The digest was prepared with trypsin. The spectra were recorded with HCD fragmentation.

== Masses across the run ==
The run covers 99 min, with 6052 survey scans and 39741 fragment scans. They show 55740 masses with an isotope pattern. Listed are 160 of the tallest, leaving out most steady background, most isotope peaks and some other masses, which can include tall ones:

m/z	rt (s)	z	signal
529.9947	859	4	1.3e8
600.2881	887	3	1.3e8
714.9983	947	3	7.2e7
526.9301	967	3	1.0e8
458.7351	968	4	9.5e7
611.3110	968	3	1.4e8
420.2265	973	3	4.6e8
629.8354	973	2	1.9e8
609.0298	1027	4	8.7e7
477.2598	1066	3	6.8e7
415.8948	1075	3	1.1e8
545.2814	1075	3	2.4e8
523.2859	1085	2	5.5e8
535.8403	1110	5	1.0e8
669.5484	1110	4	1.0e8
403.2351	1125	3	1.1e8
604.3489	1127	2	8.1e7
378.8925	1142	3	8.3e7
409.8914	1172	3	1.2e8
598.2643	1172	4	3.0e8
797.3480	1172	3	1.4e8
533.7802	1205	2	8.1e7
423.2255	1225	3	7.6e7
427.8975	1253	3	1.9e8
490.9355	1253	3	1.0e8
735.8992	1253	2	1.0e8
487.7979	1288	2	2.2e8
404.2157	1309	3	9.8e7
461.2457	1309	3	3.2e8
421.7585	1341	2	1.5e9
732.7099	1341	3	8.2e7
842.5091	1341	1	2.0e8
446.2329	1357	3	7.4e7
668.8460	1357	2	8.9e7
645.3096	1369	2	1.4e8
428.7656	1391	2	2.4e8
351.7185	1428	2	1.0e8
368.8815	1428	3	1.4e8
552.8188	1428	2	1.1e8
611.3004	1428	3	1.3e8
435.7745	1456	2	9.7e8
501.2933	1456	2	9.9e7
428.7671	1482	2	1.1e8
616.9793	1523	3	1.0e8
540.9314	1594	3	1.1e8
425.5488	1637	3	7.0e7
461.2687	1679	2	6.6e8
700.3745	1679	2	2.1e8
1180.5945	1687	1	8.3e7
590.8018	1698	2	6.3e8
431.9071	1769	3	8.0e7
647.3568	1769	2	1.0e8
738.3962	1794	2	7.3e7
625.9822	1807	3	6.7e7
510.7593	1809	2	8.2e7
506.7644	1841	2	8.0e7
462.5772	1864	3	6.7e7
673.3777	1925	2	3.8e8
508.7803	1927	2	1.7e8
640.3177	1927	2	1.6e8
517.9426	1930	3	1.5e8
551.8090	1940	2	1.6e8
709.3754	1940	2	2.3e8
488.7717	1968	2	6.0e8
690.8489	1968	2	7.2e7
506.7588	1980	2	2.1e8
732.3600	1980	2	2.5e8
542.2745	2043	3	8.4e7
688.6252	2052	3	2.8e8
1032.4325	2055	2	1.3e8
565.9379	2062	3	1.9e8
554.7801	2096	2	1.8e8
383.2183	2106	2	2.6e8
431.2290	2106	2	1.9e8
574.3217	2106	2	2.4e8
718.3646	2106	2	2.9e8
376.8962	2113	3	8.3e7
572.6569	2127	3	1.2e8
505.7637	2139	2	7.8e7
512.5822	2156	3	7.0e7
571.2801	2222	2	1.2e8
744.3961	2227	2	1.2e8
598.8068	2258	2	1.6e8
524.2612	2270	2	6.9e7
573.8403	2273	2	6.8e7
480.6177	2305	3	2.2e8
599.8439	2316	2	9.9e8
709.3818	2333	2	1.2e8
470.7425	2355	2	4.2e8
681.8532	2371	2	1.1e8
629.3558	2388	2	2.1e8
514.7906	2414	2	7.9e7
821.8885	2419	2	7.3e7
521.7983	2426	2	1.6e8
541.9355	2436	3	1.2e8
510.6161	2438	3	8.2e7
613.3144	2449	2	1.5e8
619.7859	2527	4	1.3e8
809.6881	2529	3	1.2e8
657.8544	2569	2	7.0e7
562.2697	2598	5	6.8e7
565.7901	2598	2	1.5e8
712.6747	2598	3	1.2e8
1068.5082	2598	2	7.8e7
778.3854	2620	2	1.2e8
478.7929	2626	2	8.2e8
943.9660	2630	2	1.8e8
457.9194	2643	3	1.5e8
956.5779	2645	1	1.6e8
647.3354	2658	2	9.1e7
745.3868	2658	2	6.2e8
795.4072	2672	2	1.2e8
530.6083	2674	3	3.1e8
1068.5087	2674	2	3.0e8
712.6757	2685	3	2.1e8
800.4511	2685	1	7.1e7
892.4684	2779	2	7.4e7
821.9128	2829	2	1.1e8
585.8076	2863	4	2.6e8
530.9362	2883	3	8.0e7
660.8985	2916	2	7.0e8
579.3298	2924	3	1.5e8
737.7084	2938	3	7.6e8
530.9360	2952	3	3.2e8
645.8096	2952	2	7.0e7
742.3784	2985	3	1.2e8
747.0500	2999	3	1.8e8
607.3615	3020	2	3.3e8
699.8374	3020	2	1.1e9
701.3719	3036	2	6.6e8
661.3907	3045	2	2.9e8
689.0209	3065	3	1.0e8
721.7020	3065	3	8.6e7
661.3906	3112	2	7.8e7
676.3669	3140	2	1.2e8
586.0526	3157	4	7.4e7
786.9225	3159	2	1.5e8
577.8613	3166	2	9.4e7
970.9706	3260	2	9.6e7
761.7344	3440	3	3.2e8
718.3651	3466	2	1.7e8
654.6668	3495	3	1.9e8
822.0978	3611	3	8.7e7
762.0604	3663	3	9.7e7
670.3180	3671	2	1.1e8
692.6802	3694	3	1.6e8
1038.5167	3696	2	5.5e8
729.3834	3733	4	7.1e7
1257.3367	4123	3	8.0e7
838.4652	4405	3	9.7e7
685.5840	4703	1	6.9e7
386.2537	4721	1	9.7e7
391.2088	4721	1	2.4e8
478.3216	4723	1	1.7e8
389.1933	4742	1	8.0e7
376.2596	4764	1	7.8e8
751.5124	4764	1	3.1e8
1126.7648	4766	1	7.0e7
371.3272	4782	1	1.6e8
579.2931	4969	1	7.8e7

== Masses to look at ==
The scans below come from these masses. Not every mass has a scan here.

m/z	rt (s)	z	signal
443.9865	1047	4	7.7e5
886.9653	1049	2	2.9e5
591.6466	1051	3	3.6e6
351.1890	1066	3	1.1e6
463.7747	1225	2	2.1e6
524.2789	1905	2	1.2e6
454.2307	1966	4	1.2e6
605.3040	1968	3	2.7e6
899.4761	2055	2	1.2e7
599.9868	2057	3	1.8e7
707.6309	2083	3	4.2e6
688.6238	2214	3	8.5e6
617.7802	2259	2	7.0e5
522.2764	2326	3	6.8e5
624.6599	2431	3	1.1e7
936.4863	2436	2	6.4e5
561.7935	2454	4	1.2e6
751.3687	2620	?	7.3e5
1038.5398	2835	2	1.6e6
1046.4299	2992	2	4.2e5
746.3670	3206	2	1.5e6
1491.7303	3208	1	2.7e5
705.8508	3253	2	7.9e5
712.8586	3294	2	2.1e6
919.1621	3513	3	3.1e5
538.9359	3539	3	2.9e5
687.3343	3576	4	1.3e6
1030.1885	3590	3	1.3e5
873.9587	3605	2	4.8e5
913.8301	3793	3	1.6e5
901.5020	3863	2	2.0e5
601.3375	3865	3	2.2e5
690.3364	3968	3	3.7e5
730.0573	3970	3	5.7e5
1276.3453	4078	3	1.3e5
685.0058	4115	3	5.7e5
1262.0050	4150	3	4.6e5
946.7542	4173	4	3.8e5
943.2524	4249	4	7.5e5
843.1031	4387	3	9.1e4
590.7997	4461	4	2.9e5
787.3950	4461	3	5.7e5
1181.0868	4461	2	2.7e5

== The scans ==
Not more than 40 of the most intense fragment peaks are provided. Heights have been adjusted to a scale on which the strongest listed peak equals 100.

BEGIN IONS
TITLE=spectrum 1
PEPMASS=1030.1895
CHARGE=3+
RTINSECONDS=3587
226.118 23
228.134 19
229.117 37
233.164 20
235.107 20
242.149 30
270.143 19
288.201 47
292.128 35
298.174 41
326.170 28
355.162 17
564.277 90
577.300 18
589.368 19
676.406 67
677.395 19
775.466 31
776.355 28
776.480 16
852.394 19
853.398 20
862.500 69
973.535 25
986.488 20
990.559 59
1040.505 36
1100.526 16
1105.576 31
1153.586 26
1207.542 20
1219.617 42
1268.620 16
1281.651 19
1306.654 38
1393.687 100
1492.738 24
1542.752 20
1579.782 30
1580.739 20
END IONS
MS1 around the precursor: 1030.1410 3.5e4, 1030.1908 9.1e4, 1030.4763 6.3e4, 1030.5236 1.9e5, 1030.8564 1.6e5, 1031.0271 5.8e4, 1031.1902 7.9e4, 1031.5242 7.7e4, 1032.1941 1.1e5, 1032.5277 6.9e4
What each peak is:
288.201,y2 +LR
589.368,y5 +TTV
676.406,y6 +S
775.466,y7 +V
862.500,y8 +S
990.559,y9 +Q
1105.576,y10 +D
1219.617,y11 +N
1306.654,y12 +S
1393.687,y13 +S
1492.738,y14 +V
1579.782,y15 +S
229.117,b2 +DI
326.170,b3 +P
1268.620,b12
973.535,y9-NH3
298.174,a3
242.149,int. LQ
Shortlist:
1. DIPLSSIYHNGALQSVSSNDQSVSTTVLR - 99%

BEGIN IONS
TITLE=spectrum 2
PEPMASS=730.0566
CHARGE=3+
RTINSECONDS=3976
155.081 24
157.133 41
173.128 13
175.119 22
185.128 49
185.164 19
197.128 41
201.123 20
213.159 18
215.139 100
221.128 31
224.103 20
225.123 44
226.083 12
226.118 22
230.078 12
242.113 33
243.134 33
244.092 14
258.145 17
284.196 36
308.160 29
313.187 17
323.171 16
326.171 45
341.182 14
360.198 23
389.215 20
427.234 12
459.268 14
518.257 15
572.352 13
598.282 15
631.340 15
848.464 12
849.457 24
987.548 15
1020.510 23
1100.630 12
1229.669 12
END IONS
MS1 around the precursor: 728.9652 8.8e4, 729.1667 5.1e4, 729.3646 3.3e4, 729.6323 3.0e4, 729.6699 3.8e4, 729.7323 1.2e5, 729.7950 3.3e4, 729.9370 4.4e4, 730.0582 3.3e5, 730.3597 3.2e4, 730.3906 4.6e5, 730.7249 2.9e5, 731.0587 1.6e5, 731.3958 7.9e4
What each peak is:
389.215,y3 +NQK
518.257,y4 +E
631.340,y5 +L
987.548,y8 +DKL
1100.630,y9 +I
1229.669,y10 +E
849.457,y15^2
243.134,b2 +EL
258.145,y2-NH3
225.123,b2-H2O
326.171,b3-H2O
215.139,a2
224.103,int. PGS-H2O
242.113,int. PGS
341.182,int. PGSV
598.282,int. PGSVQE
Shortlist:
1. ELTFPGSVQEIDKLLENQK - 90%

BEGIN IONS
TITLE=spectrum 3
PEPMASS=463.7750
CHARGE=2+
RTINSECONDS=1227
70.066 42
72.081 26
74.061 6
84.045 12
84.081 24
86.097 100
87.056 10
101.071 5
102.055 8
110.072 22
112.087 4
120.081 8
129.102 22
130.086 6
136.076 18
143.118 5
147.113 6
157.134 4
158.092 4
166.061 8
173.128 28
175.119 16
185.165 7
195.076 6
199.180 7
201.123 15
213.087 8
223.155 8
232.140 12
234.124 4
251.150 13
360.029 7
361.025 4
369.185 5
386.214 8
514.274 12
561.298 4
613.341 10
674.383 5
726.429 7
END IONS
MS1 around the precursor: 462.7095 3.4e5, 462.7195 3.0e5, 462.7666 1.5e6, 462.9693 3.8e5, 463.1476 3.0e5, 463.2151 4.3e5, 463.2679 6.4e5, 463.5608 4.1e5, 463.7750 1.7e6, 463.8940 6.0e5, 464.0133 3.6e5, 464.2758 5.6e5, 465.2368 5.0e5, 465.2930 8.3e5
What each peak is:
175.119,y1 +R
386.214,y3 +PN
514.274,y4 +Q
613.341,y5 +V
726.429,y6 +I
201.123,b2 +SL
158.092,y1-NH3
369.185,y3-NH3
173.128,a2
70.066,imm(P)
72.081,imm(V)
84.045,imm(Q-NH3)
86.097,imm(L/I)
87.056,imm(N)
101.071,imm(Q)
112.087,imm(R-NH3)
Shortlist:
1. SLIVQPNR - 99%

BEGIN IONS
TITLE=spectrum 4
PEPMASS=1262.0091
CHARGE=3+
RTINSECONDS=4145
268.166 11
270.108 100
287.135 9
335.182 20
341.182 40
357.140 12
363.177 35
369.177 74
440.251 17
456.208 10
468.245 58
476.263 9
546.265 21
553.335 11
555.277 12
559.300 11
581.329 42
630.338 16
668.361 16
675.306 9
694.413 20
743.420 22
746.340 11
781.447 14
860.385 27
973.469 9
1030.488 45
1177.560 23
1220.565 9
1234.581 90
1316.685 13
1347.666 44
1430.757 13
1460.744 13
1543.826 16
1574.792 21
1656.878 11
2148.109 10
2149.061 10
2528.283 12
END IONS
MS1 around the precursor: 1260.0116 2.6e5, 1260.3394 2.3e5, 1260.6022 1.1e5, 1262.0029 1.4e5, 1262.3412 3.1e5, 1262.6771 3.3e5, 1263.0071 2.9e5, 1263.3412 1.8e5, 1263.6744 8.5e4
What each peak is:
546.265,y4
675.306,y5 +E
746.340,y6 +A
860.385,y7 +N
973.469,y8 +I
1030.488,y9 +G
1177.560,y10 +F
1234.581,y11 +G
1347.666,y12 +L
1460.744,y13 +L
1574.792,y14 +N
668.361,b7
781.447,b8 +I
268.166,int. PVA
270.108,int. PGD
357.140,int. SPGD
363.177,int. PAGH
369.177,int. PGDV
468.245,int. PGDVV
553.335,int. PVAITA
559.300,int. PAGHPV
581.329,int. PGDVVI
Shortlist:
1. LSPGDVVIIPAGHPVAITASSNLNLLGFGINAENNE(me)R - 35%

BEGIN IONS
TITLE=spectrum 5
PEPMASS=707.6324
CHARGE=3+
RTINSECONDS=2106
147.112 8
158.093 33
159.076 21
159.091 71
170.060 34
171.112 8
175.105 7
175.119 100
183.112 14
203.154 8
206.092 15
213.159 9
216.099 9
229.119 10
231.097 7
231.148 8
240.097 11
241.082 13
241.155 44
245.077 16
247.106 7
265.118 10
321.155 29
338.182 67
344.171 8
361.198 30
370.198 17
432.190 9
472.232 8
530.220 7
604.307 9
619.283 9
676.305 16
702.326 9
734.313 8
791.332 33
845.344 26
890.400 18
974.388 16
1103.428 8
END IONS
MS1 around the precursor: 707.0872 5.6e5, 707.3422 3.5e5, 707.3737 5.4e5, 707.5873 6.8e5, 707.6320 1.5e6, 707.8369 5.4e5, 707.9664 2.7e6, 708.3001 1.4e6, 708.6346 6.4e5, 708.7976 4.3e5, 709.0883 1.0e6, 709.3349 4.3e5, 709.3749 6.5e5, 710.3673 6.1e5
What each peak is:
175.119,y1 +R
361.198,y2 +W
676.305,y4 +EE(cam)
791.332,y5 +D
890.400,y6 +V
472.232,b3 +WER
845.344,b6 +EED
974.388,b7 +E
1103.428,b8 +E
158.093,y1-NH3
344.171,y2-NH3
245.077,int. ED
530.220,int. REED
159.091,imm(W)
Shortlist:
1. WEREEDEEQVDEE(cam)WR - 30%
2. WEREEDEEQVDE(cam)EWR - 30%
3. WEREEDEEQVD(cam)EEWR - 15%

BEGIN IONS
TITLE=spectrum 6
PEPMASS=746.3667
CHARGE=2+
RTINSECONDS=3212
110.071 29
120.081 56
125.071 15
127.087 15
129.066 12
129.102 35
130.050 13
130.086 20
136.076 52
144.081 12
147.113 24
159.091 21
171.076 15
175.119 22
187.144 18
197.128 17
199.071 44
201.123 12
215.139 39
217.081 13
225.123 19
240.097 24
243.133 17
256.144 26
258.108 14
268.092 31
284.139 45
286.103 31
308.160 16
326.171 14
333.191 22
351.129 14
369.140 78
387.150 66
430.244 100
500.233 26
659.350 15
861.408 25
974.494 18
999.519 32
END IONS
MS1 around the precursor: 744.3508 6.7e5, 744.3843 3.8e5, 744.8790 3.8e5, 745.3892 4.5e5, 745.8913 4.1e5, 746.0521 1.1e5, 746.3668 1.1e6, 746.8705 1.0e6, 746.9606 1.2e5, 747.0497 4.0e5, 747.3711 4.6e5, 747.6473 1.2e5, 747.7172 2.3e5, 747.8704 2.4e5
What each peak is:
147.113,y1 +K
333.191,y2 +W
430.244,y3 +P
659.350,y5 +TQ
861.408,y7 +SD
974.494,y8 +I
130.050,b1 +(ac)-S
217.081,b2 +S
129.102,y1-H2O
130.086,y1-NH3
199.071,b2-H2O
286.103,b3-H2O
387.150,b4-H2O
500.233,b5-H2O
159.091,imm(W)
Shortlist:
1. (ac)-SSSTLISDTQPWK - 99%

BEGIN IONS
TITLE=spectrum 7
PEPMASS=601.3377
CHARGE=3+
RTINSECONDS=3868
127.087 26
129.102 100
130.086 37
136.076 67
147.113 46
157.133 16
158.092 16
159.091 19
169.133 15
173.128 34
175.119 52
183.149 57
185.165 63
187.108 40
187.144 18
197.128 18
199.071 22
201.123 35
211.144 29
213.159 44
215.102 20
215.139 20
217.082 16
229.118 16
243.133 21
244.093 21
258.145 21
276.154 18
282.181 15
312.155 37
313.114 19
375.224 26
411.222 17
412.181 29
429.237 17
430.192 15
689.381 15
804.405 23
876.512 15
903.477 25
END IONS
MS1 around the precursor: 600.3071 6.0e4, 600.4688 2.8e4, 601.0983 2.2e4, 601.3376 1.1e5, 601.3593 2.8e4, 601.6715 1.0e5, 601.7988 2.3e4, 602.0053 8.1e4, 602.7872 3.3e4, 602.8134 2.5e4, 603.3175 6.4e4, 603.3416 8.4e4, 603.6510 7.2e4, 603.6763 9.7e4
What each peak is:
147.113,y1 +K
276.154,y2 +E
375.224,y3 +V
804.405,y7
903.477,y8 +V
213.159,b2 +VL
429.237,b4 +ES
689.381,b6 +IF
129.102,y1-H2O
130.086,y1-NH3
258.145,y2-H2O
411.222,b4-H2O
185.165,a2
430.192,int. VDQS
Shortlist:
1. VLESIFPIVDQSVVEK - 99%

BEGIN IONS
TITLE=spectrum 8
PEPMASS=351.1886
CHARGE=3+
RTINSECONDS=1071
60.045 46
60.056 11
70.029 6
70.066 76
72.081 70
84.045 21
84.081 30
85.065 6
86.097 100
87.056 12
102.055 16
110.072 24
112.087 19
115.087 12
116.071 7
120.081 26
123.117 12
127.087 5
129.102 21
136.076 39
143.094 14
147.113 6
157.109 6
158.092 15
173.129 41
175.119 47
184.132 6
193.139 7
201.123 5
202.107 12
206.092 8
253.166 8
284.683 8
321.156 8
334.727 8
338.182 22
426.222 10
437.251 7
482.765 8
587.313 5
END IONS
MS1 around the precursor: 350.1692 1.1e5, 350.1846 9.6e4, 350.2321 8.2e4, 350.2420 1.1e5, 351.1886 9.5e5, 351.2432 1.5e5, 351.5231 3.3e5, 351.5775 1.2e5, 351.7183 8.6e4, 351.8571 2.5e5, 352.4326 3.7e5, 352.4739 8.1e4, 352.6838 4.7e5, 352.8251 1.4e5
What each peak is:
175.119,y1 +R
338.182,y2 +Y
437.251,y3 +V
426.222,y6^2 +REE
482.765,y7^2 +L
201.123,b2 +SL
157.109,y1-H2O
158.092,y1-NH3
321.156,y2-NH3
60.045,a1
173.129,a2
72.081,imm(V)
84.045,imm(E-H2O)
86.097,imm(L/I)
102.055,imm(E)
112.087,imm(R-NH3)
136.076,imm(Y)
Shortlist:
1. SLREEVYR - 99%

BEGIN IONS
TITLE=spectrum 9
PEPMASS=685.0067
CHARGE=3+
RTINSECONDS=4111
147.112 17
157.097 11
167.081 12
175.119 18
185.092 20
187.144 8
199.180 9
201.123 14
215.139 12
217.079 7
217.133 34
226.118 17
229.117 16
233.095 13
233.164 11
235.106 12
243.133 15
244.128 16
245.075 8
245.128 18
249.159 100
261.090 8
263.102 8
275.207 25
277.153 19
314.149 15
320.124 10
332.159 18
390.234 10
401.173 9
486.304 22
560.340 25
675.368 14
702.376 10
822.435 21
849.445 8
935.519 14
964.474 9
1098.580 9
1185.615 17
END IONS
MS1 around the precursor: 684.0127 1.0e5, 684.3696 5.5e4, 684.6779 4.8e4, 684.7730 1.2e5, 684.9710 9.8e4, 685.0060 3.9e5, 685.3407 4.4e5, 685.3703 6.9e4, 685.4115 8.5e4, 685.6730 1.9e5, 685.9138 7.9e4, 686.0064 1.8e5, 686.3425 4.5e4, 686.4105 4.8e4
What each peak is:
147.112,y1 +K
275.207,y2 +K
390.234,y3 +D
560.340,y5 +GL
675.368,y6 +D
822.435,y7 +F
935.519,y8 +L
1098.580,y9 +Y
1185.615,y10 +S
277.153,b2 +YI
249.159,a2
157.097,int. SP-CO
167.081,int. SP-H2O
185.092,int. SP
201.123,int. LD-CO
215.139,int. IE-CO
217.133,int. PF-CO
229.117,int. LD
233.095,int. EM-CO
235.106,int. FS
243.133,int. IE
244.128,int. DK
245.128,int. PF
261.090,int. EM
263.102,int. FD
314.149,int. SPF-H2O
320.124,int. FDG
332.159,int. SPF
Shortlist:
1. YIEMSPFSYLFDGLDKK - 99%

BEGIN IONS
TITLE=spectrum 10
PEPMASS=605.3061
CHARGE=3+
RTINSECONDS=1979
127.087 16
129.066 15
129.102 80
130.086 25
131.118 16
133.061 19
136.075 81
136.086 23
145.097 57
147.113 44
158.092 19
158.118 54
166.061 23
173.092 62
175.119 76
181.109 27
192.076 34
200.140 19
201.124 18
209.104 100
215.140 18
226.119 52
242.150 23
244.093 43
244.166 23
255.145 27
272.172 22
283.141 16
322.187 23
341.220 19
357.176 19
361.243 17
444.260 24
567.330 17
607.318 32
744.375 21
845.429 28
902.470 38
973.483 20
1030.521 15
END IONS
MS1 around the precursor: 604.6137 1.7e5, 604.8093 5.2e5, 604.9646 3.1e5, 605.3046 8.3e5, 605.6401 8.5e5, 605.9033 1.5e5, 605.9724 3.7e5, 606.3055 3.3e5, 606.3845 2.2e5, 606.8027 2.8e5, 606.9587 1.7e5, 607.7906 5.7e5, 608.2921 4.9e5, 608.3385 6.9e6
What each peak is:
175.119,y1 +R
272.172,y2 +P
444.260,y4 +TA
607.318,y5 +Y
744.375,y6 +H
845.429,y7 +T
973.483,y8 +Q
209.104,b2 +AH
322.187,b3 +L
283.141,b5^2 +QD
158.092,y1-NH3
255.145,y2-NH3
181.109,a2
357.176,int. LQD
136.075,imm(Y)
Shortlist:
1. AHLQDYIQTHYTAPR - 99%

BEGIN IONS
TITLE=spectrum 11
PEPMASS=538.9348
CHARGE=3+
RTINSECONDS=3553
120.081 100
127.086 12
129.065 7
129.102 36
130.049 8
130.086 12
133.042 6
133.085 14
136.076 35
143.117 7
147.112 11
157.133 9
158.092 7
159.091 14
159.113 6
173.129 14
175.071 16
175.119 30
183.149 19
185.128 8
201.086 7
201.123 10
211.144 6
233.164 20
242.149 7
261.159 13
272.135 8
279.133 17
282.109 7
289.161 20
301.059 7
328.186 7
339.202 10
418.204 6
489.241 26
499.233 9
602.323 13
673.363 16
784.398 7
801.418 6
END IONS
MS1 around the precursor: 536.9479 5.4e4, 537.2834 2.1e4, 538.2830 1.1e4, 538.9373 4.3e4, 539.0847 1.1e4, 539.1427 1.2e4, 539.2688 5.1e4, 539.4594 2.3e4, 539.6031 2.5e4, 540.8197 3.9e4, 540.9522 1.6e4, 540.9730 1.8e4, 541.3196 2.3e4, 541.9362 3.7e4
What each peak is:
175.119,y1 +R
289.161,y2 +N
418.204,y3 +E
489.241,y4 +A
602.323,y5 +I
673.363,y6 +A
801.418,y7 +Q
158.092,y1-NH3
272.135,y2-NH3
784.398,y7-NH3
282.109,b3-H2O
175.071,a2
339.202,int. PIQ
499.233,int. PIQC(cam)
133.042,imm(C(cam))
Shortlist:
1. DSPIQC(cam)IQAIAENR - 99%

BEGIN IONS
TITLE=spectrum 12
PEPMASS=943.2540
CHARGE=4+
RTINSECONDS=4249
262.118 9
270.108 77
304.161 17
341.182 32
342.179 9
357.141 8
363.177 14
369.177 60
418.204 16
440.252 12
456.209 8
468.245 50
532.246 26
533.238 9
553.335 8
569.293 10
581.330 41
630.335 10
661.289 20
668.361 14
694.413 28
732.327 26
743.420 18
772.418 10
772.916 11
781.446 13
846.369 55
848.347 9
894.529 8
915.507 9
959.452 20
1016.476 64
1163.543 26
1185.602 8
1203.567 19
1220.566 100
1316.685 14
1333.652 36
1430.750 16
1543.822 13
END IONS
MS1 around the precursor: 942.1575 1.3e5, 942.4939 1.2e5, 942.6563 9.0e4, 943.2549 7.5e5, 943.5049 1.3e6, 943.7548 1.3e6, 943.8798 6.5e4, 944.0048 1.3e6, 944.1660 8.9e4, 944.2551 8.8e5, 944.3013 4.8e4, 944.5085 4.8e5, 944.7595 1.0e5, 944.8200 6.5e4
What each peak is:
304.161,y2 +ER
418.204,y3 +N
532.246,y4 +N
661.289,y5 +E
732.327,y6 +A
846.369,y7 +N
959.452,y8 +I
1016.476,y9 +G
1163.543,y10 +F
1220.566,y11 +G
1333.652,y12 +L
569.293,b6
668.361,b7 +V
781.446,b8 +I
894.529,b9 +I
262.118,int. GFG
270.108,int. PGD
342.179,int. NLN
357.141,int. SPGD
363.177,int. PAGH
369.177,int. PGDV
468.245,int. PGDVV
553.335,int. PVAITA
581.330,int. PGDVVI
Shortlist:
1. LSPGDVVIIPAGHPVAITASSNLNLLGFGINAENNER - 90%

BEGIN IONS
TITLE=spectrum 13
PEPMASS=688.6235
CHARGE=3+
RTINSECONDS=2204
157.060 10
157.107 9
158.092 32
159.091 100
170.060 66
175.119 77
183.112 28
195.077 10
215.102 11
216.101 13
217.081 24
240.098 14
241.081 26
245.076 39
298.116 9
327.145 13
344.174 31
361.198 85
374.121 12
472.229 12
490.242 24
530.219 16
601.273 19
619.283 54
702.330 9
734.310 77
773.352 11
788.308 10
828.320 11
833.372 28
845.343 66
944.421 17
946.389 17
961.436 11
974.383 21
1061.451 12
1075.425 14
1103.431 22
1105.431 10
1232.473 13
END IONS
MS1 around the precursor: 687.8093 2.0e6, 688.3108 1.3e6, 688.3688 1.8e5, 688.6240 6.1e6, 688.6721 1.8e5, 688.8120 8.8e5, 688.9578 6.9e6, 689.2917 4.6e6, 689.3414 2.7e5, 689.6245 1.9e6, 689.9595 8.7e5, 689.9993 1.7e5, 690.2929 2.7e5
What each peak is:
175.119,y1 +R
361.198,y2 +W
490.242,y3 +E
619.283,y4 +E
734.310,y5 +D
833.372,y6 +V
961.436,y7 +Q
472.229,b3 +WER
601.273,b4 +E
845.343,b6 +ED
974.383,b7 +E
1103.431,b8 +E
157.107,y1-H2O
158.092,y1-NH3
344.174,y2-NH3
788.308,y12-NH3^2
298.116,b2-H2O
828.320,b6-NH3
946.389,a7
215.102,int. VD
217.081,int. ED-CO
245.076,int. ED
374.121,int. EED
530.219,int. REED
159.091,imm(W)
Shortlist:
1. WEREEDEEQVDEEWR - 99%

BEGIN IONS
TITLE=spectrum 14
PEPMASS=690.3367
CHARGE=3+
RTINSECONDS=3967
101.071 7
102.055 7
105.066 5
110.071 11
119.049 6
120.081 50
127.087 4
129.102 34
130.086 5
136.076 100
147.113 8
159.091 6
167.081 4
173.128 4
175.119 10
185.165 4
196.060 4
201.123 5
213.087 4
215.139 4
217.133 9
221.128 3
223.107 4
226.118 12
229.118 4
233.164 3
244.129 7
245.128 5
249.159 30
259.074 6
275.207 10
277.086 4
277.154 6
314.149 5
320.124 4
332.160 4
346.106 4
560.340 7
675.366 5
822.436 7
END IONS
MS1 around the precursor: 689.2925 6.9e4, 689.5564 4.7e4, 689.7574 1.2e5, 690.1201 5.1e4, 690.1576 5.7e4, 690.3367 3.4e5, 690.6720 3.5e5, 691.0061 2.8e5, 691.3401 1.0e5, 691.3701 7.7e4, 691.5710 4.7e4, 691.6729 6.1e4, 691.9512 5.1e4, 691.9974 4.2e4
Relative to scan 9, this peptide measures about 15.99 Da heavier. Shared peaks include scan 9's b2, y1, y2, y5, y6 and y7.
What each peak is:
147.113,y1 +K
275.207,y2 +K
560.340,y5 +GLD
675.366,y6 +D
822.436,y7 +F
277.154,b2 +YI
129.102,y1-H2O
130.086,y1-NH3
249.159,a2
201.123,int. LD-CO
217.133,int. PF-CO
229.118,int. LD
244.129,int. DK
245.128,int. PF
259.074,int. EM(ox)-H2O
277.086,int. EM(ox)
314.149,int. SPF-H2O
320.124,int. FDG
332.160,int. SPF
102.055,imm(E)
120.081,imm(F)
136.076,imm(Y)
Shortlist:
1. YIEM(ox)SPFSYLFDGLDKK - 90%

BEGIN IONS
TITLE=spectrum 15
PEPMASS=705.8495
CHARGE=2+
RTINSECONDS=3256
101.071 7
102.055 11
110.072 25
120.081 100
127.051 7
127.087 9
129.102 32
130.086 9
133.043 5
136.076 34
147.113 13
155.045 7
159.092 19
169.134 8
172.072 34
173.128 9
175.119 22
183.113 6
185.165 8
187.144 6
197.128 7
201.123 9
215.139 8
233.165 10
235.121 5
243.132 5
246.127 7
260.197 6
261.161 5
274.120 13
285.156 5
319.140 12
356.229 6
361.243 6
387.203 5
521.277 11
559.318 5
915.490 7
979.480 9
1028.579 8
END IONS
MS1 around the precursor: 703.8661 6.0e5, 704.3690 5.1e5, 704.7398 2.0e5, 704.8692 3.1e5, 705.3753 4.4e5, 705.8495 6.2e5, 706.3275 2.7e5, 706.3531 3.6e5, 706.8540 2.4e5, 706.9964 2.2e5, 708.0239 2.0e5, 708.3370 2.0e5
What each peak is:
147.113,y1 +K
260.197,y2 +L
361.243,y3 +T
521.277,y4 +C(cam)
979.480,y8
172.072,b2 +GN
319.140,b3 +F
129.102,y1-H2O
130.086,y1-NH3
155.045,b2-NH3
102.055,imm(E)
120.081,imm(F)
133.043,imm(C(cam))
Shortlist:
1. GNFLEETVC(cam)TLK - 99%
Looks chimeric with: GGIGVIQIDEAALR/2 at m/z 706.40, with y1 175.119, b4 285.156, y5 559.318, y8 915.490, y9 1028.579

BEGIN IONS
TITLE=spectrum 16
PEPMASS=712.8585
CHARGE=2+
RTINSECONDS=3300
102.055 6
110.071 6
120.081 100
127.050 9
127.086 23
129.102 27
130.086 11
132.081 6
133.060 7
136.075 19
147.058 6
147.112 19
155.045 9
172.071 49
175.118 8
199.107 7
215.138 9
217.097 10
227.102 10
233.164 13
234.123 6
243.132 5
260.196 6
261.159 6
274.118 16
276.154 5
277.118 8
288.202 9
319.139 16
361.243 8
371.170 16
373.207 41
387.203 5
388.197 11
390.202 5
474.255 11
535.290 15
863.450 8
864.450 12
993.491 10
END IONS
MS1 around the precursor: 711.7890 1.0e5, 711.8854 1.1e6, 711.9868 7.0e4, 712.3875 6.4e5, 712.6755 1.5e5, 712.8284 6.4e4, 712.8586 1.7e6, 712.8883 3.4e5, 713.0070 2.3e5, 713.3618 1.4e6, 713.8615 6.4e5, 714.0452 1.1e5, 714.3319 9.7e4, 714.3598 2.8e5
Against scan 15, this peptide measures about 14.02 Da heavier. Recurring here: that scan's b2, b3, y1, y2 and y3. Moved by the same mass: that scan's y4 to 535.290, y8 to 993.491.
What each peak is:
147.112,y1 +K
260.196,y2 +L
361.243,y3 +T
535.290,y4 +C(pam)
864.450,y7 +ETV
993.491,y8 +E
172.071,b2 +GN
319.139,b3 +F
129.102,y1-H2O
130.086,y1-NH3
155.045,b2-NH3
215.138,int. TL
233.164,int. FL-CO
243.132,int. LE
261.159,int. FL
390.202,int. FLE
102.055,imm(E)
120.081,imm(F)
Shortlist:
1. GNFLEETVC(pam)TLK - 90%

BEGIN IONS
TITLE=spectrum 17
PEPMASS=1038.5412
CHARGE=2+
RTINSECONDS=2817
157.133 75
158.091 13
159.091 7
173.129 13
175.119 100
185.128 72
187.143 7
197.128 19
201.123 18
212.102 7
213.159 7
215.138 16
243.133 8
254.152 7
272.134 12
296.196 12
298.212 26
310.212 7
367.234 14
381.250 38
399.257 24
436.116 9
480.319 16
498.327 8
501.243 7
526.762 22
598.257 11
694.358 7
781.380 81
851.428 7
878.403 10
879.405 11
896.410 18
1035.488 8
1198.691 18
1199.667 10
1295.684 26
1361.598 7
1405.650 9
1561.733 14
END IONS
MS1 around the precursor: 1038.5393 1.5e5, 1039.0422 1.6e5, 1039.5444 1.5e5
What each peak is:
175.119,y1 +R
781.380,y6
896.410,y7 +N(deam)
185.128,b2 +AI
298.212,b3 +L
399.257,b4 +T
498.327,b5 +V
1295.684,b12
158.091,y1-NH3
878.403,y7-H2O
1035.488,y8-NH3
1361.598,y11-NH3
1561.733,y13-NH3
381.250,b4-H2O
480.319,b5-H2O
157.133,a2
173.129,int. TV-CO
187.143,int. LT-CO
197.128,int. LT-H2O
201.123,int. TV
212.102,int. PN
213.159,int. VL
215.138,int. LT
243.133,int. LE
272.134,int. DR
598.257,int. PNDRN(deam)
Shortlist:
1. AILTVLSPNDRN(deam)SYNLER - 80%

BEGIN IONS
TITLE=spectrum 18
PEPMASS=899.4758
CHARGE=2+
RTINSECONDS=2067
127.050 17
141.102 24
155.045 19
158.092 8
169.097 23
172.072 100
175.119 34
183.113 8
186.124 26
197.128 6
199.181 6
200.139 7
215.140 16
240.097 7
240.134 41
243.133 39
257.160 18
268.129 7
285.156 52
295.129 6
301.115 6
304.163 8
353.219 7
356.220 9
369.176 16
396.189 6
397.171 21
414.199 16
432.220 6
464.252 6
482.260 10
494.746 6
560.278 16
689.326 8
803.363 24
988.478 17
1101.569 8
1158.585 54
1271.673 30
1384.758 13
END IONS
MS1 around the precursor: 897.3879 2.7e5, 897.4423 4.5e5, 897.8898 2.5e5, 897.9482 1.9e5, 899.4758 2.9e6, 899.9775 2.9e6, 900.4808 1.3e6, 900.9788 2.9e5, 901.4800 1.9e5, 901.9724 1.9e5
What each peak is:
175.119,y1 +R
304.163,y2 +E
432.220,y3 +Q
560.278,y4 +Q
689.326,y5 +E
803.363,y6 +N
988.478,y7 +K(cam)
494.746,y7^2
1101.569,y8 +L
1158.585,y9 +G
1271.673,y10 +L
1384.758,y11 +L
172.072,b2 +GN
285.156,b3 +L
414.199,b4 +E
158.092,y1-NH3
155.045,b2-NH3
268.129,b3-NH3
396.189,b4-H2O
397.171,b4-NH3
257.160,a3
215.140,int. LE-CO
243.133,int. LE
356.220,int. LEL
Shortlist:
1. GNLELLGLK(cam)NEQQER - 90%

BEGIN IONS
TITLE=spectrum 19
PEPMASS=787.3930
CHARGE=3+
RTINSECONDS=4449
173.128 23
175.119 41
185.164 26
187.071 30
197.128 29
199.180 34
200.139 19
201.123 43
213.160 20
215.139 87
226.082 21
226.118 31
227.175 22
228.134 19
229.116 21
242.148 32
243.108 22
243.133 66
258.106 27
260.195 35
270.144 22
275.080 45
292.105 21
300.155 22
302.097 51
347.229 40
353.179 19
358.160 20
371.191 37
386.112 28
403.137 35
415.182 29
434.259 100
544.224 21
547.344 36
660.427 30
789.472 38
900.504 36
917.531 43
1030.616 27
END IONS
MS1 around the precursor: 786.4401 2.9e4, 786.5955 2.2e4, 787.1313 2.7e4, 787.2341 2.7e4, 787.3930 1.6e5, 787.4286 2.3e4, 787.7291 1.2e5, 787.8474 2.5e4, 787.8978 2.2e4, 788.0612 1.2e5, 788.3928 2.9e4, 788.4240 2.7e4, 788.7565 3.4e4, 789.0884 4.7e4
What each peak is:
260.195,y2 +LK
347.229,y3 +S
434.259,y4 +S
547.344,y5 +I
660.427,y6 +L
789.472,y7 +E
917.531,y8 +Q
1030.616,y9 +L
243.133,b2 +LE
358.160,b3 +D
415.182,b4 +G
544.224,b5 +E
900.504,y8-NH3
215.139,a2
173.128,int. IS-CO
187.071,int. GE
199.180,int. LI-CO
201.123,int. IS
227.175,int. LI
229.116,int. LD
242.148,int. QL
243.108,int. NQ
258.106,int. QE
275.080,int. C(cam)N
300.155,int. GEL
302.097,int. EDG
353.179,int. LQE-H2O
371.191,int. LQE
403.137,int. C(cam)NQ
Shortlist:
1. LEDGELDGVC(cam)NQLQELISSLK - 99%

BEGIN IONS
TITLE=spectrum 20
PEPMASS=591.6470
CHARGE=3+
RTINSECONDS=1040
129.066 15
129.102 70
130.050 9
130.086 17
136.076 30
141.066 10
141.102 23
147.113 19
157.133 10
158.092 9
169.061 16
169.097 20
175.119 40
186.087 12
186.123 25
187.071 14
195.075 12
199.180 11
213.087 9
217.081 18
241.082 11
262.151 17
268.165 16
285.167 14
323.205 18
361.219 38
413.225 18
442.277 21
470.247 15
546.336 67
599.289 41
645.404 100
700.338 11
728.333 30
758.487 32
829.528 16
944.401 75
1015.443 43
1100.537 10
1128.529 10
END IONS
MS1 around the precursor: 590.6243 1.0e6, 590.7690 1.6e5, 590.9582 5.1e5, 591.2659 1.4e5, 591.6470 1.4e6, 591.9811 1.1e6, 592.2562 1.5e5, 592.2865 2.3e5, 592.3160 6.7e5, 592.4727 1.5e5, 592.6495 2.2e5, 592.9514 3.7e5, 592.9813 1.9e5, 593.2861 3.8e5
What each peak is:
175.119,y1 +R
262.151,y2 +S
361.219,y3 +V
546.336,y4 +K(cam)
645.404,y5 +V
323.205,y5^2
758.487,y6 +I
829.528,y7 +A
285.167,b2 +RQ
413.225,b3 +Q
470.247,b4 +G
599.289,b5 +E
728.333,b6 +E
944.401,b8 +TD
1015.443,b9 +A
1128.529,b10 +I
158.092,y1-NH3
700.338,a6
1100.537,a10
169.061,int. GE-H2O
186.087,int. QG
187.071,int. GE
217.081,int. TD
Shortlist:
1. RQQGEETDAIVK(cam)VSR - 90%

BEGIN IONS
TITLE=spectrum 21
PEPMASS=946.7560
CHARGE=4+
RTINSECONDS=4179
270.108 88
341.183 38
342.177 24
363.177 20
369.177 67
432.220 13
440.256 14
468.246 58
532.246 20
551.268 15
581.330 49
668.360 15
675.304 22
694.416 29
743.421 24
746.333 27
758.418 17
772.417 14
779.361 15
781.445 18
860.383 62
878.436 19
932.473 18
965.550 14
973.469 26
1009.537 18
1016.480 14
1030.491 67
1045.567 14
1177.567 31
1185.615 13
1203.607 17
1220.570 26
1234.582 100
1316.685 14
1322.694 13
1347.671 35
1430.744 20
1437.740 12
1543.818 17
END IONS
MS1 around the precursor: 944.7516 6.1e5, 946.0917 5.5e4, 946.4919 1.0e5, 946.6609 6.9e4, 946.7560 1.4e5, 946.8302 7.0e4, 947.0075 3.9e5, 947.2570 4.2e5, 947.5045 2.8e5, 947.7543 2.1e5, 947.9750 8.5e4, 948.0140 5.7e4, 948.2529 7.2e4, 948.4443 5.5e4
What each peak is:
532.246,y4
675.304,y5 +E(me)
860.383,y7 +NA
973.469,y8 +I
1030.491,y9 +G
1177.567,y10 +F
1234.582,y11 +G
1347.671,y12 +L
668.360,b7
781.445,b8 +I
270.108,int. PGD
342.177,int. NLN
363.177,int. PAGH
369.177,int. PGDV
468.246,int. PGDVV
581.330,int. PGDVVI
Shortlist:
1. LSPGDVVIIPAGHPVAITASSNLNLLGFGINAE(me)NNER - 30%
2. LSPGDVVIIPAGHPVAITASSNLNLLGFGINAENNE(me)R - 10%

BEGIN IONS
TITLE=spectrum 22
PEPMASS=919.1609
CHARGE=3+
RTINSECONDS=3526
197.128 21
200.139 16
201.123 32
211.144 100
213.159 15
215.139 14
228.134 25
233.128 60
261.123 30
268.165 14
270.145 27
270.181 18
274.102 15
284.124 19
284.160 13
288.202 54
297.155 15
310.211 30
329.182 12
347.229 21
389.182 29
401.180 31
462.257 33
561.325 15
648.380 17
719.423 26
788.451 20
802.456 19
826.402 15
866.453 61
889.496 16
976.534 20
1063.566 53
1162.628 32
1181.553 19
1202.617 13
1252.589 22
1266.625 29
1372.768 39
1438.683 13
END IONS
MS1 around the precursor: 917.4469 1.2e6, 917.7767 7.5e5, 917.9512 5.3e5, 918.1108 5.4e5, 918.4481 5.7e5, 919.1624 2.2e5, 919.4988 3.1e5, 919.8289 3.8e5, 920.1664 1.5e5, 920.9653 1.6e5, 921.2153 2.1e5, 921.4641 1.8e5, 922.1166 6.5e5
What each peak is:
347.229,y3 +TVK
462.257,y4 +D
561.325,y5 +V
788.451,y8 +GGL
889.496,y9 +T
976.534,y10 +S
1063.566,y11 +S
1162.628,y12 +V
1372.768,y14 +PI
270.181,b3 +GLV
648.380,b6 +QLH
719.423,b7 +A
866.453,b8 +M(ox)
802.456,b8-CH4SO
1266.625,b12-H2O
228.134,int. GGL
310.211,int. VPI
329.182,int. TGGL
Shortlist:
1. GLVQLHAM(ox)PYGTVPIVSSTGGLVDTVK - 99%

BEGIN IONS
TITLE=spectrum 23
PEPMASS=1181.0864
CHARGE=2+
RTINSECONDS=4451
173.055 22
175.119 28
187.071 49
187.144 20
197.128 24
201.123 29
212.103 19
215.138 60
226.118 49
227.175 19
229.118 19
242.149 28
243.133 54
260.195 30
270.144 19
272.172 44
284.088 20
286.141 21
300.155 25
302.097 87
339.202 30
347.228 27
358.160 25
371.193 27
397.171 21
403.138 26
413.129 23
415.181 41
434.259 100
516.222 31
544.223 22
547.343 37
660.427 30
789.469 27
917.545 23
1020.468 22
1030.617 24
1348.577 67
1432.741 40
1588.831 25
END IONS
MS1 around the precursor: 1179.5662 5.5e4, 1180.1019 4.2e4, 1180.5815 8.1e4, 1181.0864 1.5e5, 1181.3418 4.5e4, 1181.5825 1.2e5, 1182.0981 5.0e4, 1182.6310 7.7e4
What each peak is:
260.195,y2 +LK
347.228,y3 +S
434.259,y4 +S
547.343,y5 +I
660.427,y6 +L
789.469,y7 +E
1030.617,y9 +LQ
1432.741,y12 +C(cam)NQ
1588.831,y14 +GV
243.133,b2 +LE
358.160,b3 +D
415.181,b4 +G
544.223,b5 +E
397.171,b4-H2O
215.138,a2
173.055,int. DG
187.071,int. GE
201.123,int. IS
227.175,int. LI
229.118,int. LD
242.149,int. QL
284.088,int. EDG-H2O
286.141,int. LDG
300.155,int. GEL
302.097,int. EDG
371.193,int. LQE
403.138,int. C(cam)NQ
516.222,int. C(cam)NQL
Shortlist:
1. LEDGELDGVC(cam)NQLQELISSLK as its M+1 isotope - 99%

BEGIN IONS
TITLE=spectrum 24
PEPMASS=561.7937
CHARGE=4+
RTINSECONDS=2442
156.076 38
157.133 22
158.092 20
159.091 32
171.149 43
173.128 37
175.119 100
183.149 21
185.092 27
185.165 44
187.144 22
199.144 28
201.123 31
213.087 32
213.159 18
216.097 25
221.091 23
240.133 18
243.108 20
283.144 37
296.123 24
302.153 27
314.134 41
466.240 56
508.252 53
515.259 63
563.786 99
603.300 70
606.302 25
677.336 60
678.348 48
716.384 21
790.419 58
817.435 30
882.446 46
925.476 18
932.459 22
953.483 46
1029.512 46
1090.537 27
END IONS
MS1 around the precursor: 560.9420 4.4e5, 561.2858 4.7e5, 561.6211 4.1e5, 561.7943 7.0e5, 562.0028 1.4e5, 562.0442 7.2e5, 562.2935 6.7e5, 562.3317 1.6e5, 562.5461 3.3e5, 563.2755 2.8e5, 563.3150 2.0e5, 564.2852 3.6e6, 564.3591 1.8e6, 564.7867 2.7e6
What each peak is:
175.119,y1 +R
466.240,y4 +GSF
603.300,y5 +H
302.153,y5^2
716.384,y6 +I
817.435,y7 +T
932.459,y8 +D
1029.512,y9 +P
515.259,y9^2
563.786,y10^2 +P
606.302,b7
677.336,b8 +A
790.419,b9 +I
158.092,y1-NH3
953.483,b20-NH3^2
173.128,int. LS-CO
185.092,int. PS
201.123,int. LS
213.087,int. PD
216.097,int. SQ
296.123,int. PDT-H2O
314.134,int. PDT
Shortlist:
1. GGGPSHLAILSQPPDTIHGSFR - 99%

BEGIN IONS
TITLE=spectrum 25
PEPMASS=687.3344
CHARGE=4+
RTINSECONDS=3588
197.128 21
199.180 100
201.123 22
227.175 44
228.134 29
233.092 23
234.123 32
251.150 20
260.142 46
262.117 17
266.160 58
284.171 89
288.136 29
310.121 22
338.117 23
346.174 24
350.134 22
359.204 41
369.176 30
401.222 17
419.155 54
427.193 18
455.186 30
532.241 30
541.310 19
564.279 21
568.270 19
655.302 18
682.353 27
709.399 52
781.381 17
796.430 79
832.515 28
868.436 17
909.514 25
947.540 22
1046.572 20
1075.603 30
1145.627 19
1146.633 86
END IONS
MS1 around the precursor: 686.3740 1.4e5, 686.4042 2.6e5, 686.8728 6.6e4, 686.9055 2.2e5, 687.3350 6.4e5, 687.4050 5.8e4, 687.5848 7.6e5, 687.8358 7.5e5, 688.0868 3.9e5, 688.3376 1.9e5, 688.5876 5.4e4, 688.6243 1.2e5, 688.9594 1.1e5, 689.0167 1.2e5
What each peak is:
284.171,y2 +HK
541.310,y5 +GSI
709.399,y7 +PA
796.430,y8 +S
909.514,y9 +I
1046.572,y10 +H
682.353,y13^2 +TTD
868.436,y17^2
350.134,b3 +DAY
266.160,y2-H2O
401.222,int. C(pam)LL
455.186,int. TTDH
Shortlist:
1. DAYC(pam)LLNFGDSITTDHISPAGSIHK - 35%

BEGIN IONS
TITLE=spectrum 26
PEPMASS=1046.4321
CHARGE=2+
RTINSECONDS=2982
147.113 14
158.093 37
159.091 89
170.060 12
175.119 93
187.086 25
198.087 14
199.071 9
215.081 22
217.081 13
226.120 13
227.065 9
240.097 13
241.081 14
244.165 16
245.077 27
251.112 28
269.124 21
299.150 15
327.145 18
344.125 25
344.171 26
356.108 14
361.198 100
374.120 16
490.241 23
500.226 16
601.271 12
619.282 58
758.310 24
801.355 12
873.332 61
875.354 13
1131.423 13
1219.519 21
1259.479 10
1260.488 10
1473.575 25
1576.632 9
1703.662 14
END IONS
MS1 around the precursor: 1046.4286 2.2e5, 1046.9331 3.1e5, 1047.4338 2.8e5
Against scan 13, the neutral mass is about 28.00 Da heavier. Recurring here: that scan's y1, y2, y3 and y4. Shifted by that mass: scan 13's b3 to 500.226, b6 to 873.332, b8 to 1131.423.
What each peak is:
175.119,y1 +R
361.198,y2 +W
490.241,y3 +E
619.282,y4 +E
1219.519,y9
215.081,b1 +(fo)-W
344.125,b2 +E
500.226,b3 +R
758.310,b5 +EE
873.332,b6 +D
1131.423,b8 +EE
1259.479,b9 +Q
1473.575,b11 +VD
158.093,y1-NH3
344.171,y2-NH3
601.271,y4-H2O
187.086,a1
217.081,int. ED-CO
227.065,int. ED-H2O
245.077,int. ED
356.108,int. EED-H2O
374.120,int. EED
159.091,imm(W)
1260.488,b9 iso1
Shortlist:
1. (fo)-WEREEDEEQVDEEWR - 85%

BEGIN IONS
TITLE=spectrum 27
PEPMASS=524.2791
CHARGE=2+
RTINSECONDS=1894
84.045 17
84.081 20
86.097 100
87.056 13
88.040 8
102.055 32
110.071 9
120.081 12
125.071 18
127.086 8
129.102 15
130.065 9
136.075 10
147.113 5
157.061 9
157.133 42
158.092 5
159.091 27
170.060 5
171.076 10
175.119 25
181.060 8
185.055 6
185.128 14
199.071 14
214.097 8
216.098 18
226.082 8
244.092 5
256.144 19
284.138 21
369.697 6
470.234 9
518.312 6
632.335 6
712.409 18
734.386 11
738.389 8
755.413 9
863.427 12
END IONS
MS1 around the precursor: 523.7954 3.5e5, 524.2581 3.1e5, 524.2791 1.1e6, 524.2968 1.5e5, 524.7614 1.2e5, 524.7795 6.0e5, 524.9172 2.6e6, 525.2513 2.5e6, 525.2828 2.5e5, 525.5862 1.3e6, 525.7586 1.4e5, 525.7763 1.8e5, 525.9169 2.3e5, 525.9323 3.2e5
What each peak is:
175.119,y1 +R
518.312,y4 +MLV
734.386,y6 +SE
863.427,y7 +E
185.128,b2 +AL
158.092,y1-NH3
157.133,a2
84.045,imm(E-H2O)
86.097,imm(L/I)
102.055,imm(E)
Shortlist:
1. ALESEMLVR - 99%

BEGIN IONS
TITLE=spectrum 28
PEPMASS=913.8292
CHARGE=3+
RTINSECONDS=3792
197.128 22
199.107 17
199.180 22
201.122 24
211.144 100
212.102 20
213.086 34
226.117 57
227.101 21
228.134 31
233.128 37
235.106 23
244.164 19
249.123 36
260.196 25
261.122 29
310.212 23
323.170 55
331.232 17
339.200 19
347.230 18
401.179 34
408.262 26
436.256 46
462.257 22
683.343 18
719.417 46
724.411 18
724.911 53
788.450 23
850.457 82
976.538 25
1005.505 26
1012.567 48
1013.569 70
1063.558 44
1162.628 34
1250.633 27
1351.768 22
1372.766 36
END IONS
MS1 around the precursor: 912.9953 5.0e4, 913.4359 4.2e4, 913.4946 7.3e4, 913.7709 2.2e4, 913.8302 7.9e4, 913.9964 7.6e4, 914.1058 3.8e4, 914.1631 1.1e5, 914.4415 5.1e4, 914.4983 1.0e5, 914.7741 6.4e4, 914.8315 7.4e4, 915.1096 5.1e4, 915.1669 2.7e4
Relative to scan 22, the neutral mass is about 16.00 Da lighter. Recurring here: scan 22's b7, y3, y4, y8, y10, y11, y12 and y14. Shifted by that mass: that scan's b8 to 850.457.
What each peak is:
347.230,y3 +TVK
462.257,y4 +D
788.450,y8
976.538,y10 +ST
1063.558,y11 +S
1162.628,y12 +V
1372.766,y14 +PI
719.417,b7
850.457,b8 +M
1250.633,b12-H2O
228.134,int. GGL
310.212,int. VPI
Shortlist:
1. GLVQLHAMPYGTVPIVSSTGGLVDTVK - 90%

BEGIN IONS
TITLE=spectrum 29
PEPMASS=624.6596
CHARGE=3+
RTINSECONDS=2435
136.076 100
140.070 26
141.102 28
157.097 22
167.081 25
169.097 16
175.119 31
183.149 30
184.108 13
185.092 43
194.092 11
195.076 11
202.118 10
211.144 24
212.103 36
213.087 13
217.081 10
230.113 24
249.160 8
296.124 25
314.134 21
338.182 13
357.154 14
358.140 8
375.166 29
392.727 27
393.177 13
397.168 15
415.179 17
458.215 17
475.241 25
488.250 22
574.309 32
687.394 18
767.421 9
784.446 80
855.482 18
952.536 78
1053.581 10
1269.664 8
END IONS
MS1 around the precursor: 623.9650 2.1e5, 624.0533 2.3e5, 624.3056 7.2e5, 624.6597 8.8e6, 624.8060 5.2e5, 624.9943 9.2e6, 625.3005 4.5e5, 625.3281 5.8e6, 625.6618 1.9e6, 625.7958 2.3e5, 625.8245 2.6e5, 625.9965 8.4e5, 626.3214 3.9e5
What each peak is:
175.119,y1 +R
338.182,y2 +Y
475.241,y3 +H
574.309,y4 +V
687.394,y5 +L
784.446,y6 +P
392.727,y6^2
855.482,y7 +A
952.536,y8 +P
1053.581,y9 +T
1269.664,y11 +SE
230.113,b2 +QT
393.177,b3 +Y
458.215,y3-NH3
767.421,y6-NH3
212.103,b2-H2O
213.087,b2-NH3
375.166,b3-H2O
488.250,b4-H2O
202.118,a2
141.102,int. PA-CO
157.097,int. PS-CO
167.081,int. PS-H2O
169.097,int. PA
183.149,int. LP-CO
185.092,int. PS
211.144,int. LP
217.081,int. SE
296.124,int. PSE-H2O
314.134,int. PSE
415.179,int. PSET
136.076,imm(Y)
Shortlist:
1. QTYLPSETPAPLVHYR - 99%

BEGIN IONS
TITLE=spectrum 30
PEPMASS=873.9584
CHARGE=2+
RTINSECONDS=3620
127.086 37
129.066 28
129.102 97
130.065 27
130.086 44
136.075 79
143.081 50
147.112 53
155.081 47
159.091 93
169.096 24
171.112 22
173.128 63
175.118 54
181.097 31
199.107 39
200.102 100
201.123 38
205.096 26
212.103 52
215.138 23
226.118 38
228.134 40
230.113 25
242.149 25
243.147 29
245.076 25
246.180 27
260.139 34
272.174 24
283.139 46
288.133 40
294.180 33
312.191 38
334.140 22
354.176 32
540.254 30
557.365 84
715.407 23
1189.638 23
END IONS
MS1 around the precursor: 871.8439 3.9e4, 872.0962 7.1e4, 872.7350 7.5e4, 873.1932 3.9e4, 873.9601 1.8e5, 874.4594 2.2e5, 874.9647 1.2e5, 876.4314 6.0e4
What each peak is:
147.112,y1 +K
246.180,y2 +V
557.365,y5 +PTL
1189.638,y10
143.081,b2 +AA
200.102,b3 +G
129.102,y1-H2O
130.086,y1-NH3
354.176,b5-H2O
540.254,b6-H2O
212.103,int. GAT-H2O
230.113,int. GAT
294.180,int. PTL-H2O
312.191,int. PTL
159.091,imm(W)
Shortlist:
1. AAGATWIQFDEPTLVK - 90%

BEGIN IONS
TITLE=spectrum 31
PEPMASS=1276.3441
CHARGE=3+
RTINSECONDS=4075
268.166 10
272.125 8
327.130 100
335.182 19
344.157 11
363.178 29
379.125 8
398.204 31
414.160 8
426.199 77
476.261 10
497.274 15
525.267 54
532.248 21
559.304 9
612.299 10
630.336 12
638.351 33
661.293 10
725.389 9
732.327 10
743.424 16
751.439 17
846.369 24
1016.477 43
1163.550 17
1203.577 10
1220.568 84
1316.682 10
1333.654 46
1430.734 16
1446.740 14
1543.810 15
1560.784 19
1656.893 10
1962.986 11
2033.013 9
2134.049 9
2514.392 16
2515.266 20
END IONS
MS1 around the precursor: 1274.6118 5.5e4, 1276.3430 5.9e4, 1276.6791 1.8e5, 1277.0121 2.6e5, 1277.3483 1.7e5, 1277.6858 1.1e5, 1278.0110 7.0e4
What each peak is:
532.248,y4
661.293,y5 +E
732.327,y6 +A
846.369,y7 +N
1016.477,y9 +GI
1163.550,y10 +F
1220.568,y11 +G
1333.654,y12 +L
1446.740,y13 +L
1560.784,y14 +N
2033.013,y19
2134.049,y20 +T
725.389,b7
268.166,int. PVA
272.125,int. GDV
363.178,int. PAGH
559.304,int. PAGHPV
Shortlist:
1. (cam)-LSPGDVVIIPAGHPVAITASSNLNLLGFGINAENNER - 15%
2. LSPGD(cam)VVIIPAGHPVAITASSNLNLLGFGINAENNER - 10%

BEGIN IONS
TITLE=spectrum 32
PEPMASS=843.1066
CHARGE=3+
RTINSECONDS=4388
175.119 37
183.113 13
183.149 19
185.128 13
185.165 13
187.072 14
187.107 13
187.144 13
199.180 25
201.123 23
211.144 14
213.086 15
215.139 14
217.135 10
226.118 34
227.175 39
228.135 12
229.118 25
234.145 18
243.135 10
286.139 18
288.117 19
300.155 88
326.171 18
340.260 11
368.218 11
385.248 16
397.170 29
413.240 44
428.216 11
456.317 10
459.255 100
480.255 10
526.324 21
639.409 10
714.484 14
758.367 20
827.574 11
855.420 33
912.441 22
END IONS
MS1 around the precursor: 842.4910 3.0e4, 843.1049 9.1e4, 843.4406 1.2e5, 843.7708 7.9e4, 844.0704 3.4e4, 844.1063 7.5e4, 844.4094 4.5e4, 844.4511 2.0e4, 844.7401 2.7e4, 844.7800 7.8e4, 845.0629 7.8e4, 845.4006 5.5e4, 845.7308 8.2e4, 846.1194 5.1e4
What each peak is:
234.145,y2 +SK
459.255,y4 +PQ
758.367,y7 +PSD
855.420,y8 +P
428.216,y8^2
912.441,y9 +G
187.072,b2 +AD
300.155,b3 +L
413.240,b4 +L
526.324,b5 +I
639.409,b6 +L
385.248,a4
183.113,int. LS-H2O
199.180,int. LL-CO
201.123,int. LS
213.086,int. DP
226.118,int. PQ
227.175,int. LL
229.118,int. DL
286.139,int. DGL
340.260,int. LLI
397.170,int. PPSD
Shortlist:
1. ADLLILLSDVDGLYNGPPSDPQSK - 90%

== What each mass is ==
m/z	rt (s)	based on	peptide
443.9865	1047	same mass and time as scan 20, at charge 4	RQQGEETDAIVK(cam)VSR
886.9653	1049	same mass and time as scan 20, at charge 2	RQQGEETDAIVK(cam)VSR
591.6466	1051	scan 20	RQQGEETDAIVK(cam)VSR
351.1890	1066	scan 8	SLREEVYR
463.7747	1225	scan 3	SLIVQPNR
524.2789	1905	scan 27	ALESEMLVR
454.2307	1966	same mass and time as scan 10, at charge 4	AHLQDYIQTHYTAPR
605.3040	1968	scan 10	AHLQDYIQTHYTAPR
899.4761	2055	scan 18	GNLELLGLK(cam)NEQQER
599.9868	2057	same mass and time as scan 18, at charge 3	GNLELLGLK(cam)NEQQER
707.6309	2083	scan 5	WEREEDEEQVDEE(cam)WR (only a guess)
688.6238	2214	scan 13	WEREEDEEQVDEEWR
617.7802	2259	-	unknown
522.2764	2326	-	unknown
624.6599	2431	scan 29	QTYLPSETPAPLVHYR
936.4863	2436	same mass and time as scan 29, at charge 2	QTYLPSETPAPLVHYR
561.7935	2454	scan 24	GGGPSHLAILSQPPDTIHGSFR
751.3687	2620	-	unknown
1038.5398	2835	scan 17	AILTVLSPNDRN(deam)SYNLER (uncertain)
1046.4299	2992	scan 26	(fo)-WEREEDEEQVDEEWR
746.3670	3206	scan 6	(ac)-SSSTLISDTQPWK
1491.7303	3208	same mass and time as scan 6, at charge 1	(ac)-SSSTLISDTQPWK
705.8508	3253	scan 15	GNFLEETVC(cam)TLK
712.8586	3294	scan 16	GNFLEETVC(pam)TLK
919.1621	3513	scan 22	GLVQLHAM(ox)PYGTVPIVSSTGGLVDTVK
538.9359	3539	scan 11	DSPIQC(cam)IQAIAENR
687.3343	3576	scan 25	DAYC(pam)LLNFGDSITTDHISPAGSIHK (only a guess)
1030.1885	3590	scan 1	DIPLSSIYHNGALQSVSSNDQSVSTTVLR
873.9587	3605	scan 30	AAGATWIQFDEPTLVK
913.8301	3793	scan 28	GLVQLHAMPYGTVPIVSSTGGLVDTVK
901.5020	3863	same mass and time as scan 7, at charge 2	VLESIFPIVDQSVVEK
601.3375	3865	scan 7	VLESIFPIVDQSVVEK
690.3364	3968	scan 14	YIEM(ox)SPFSYLFDGLDKK
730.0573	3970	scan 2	ELTFPGSVQEIDKLLENQK
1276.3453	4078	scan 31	(cam)-LSPGDVVIIPAGHPVAITASSNLNLLGFGINAENNER (only a guess)
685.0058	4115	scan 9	YIEMSPFSYLFDGLDKK
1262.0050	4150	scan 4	LSPGDVVIIPAGHPVAITASSNLNLLGFGINAENNE(me)R (only a guess)
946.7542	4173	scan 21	LSPGDVVIIPAGHPVAITASSNLNLLGFGINAE(me)NNER (only a guess)
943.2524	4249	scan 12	LSPGDVVIIPAGHPVAITASSNLNLLGFGINAENNER
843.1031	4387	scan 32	ADLLILLSDVDGLYNGPPSDPQSK
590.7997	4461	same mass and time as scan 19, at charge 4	LEDGELDGVC(cam)NQLQELISSLK
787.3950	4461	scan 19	LEDGELDGVC(cam)NQLQELISSLK
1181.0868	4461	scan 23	LEDGELDGVC(cam)NQLQELISSLK as its M+1 isotope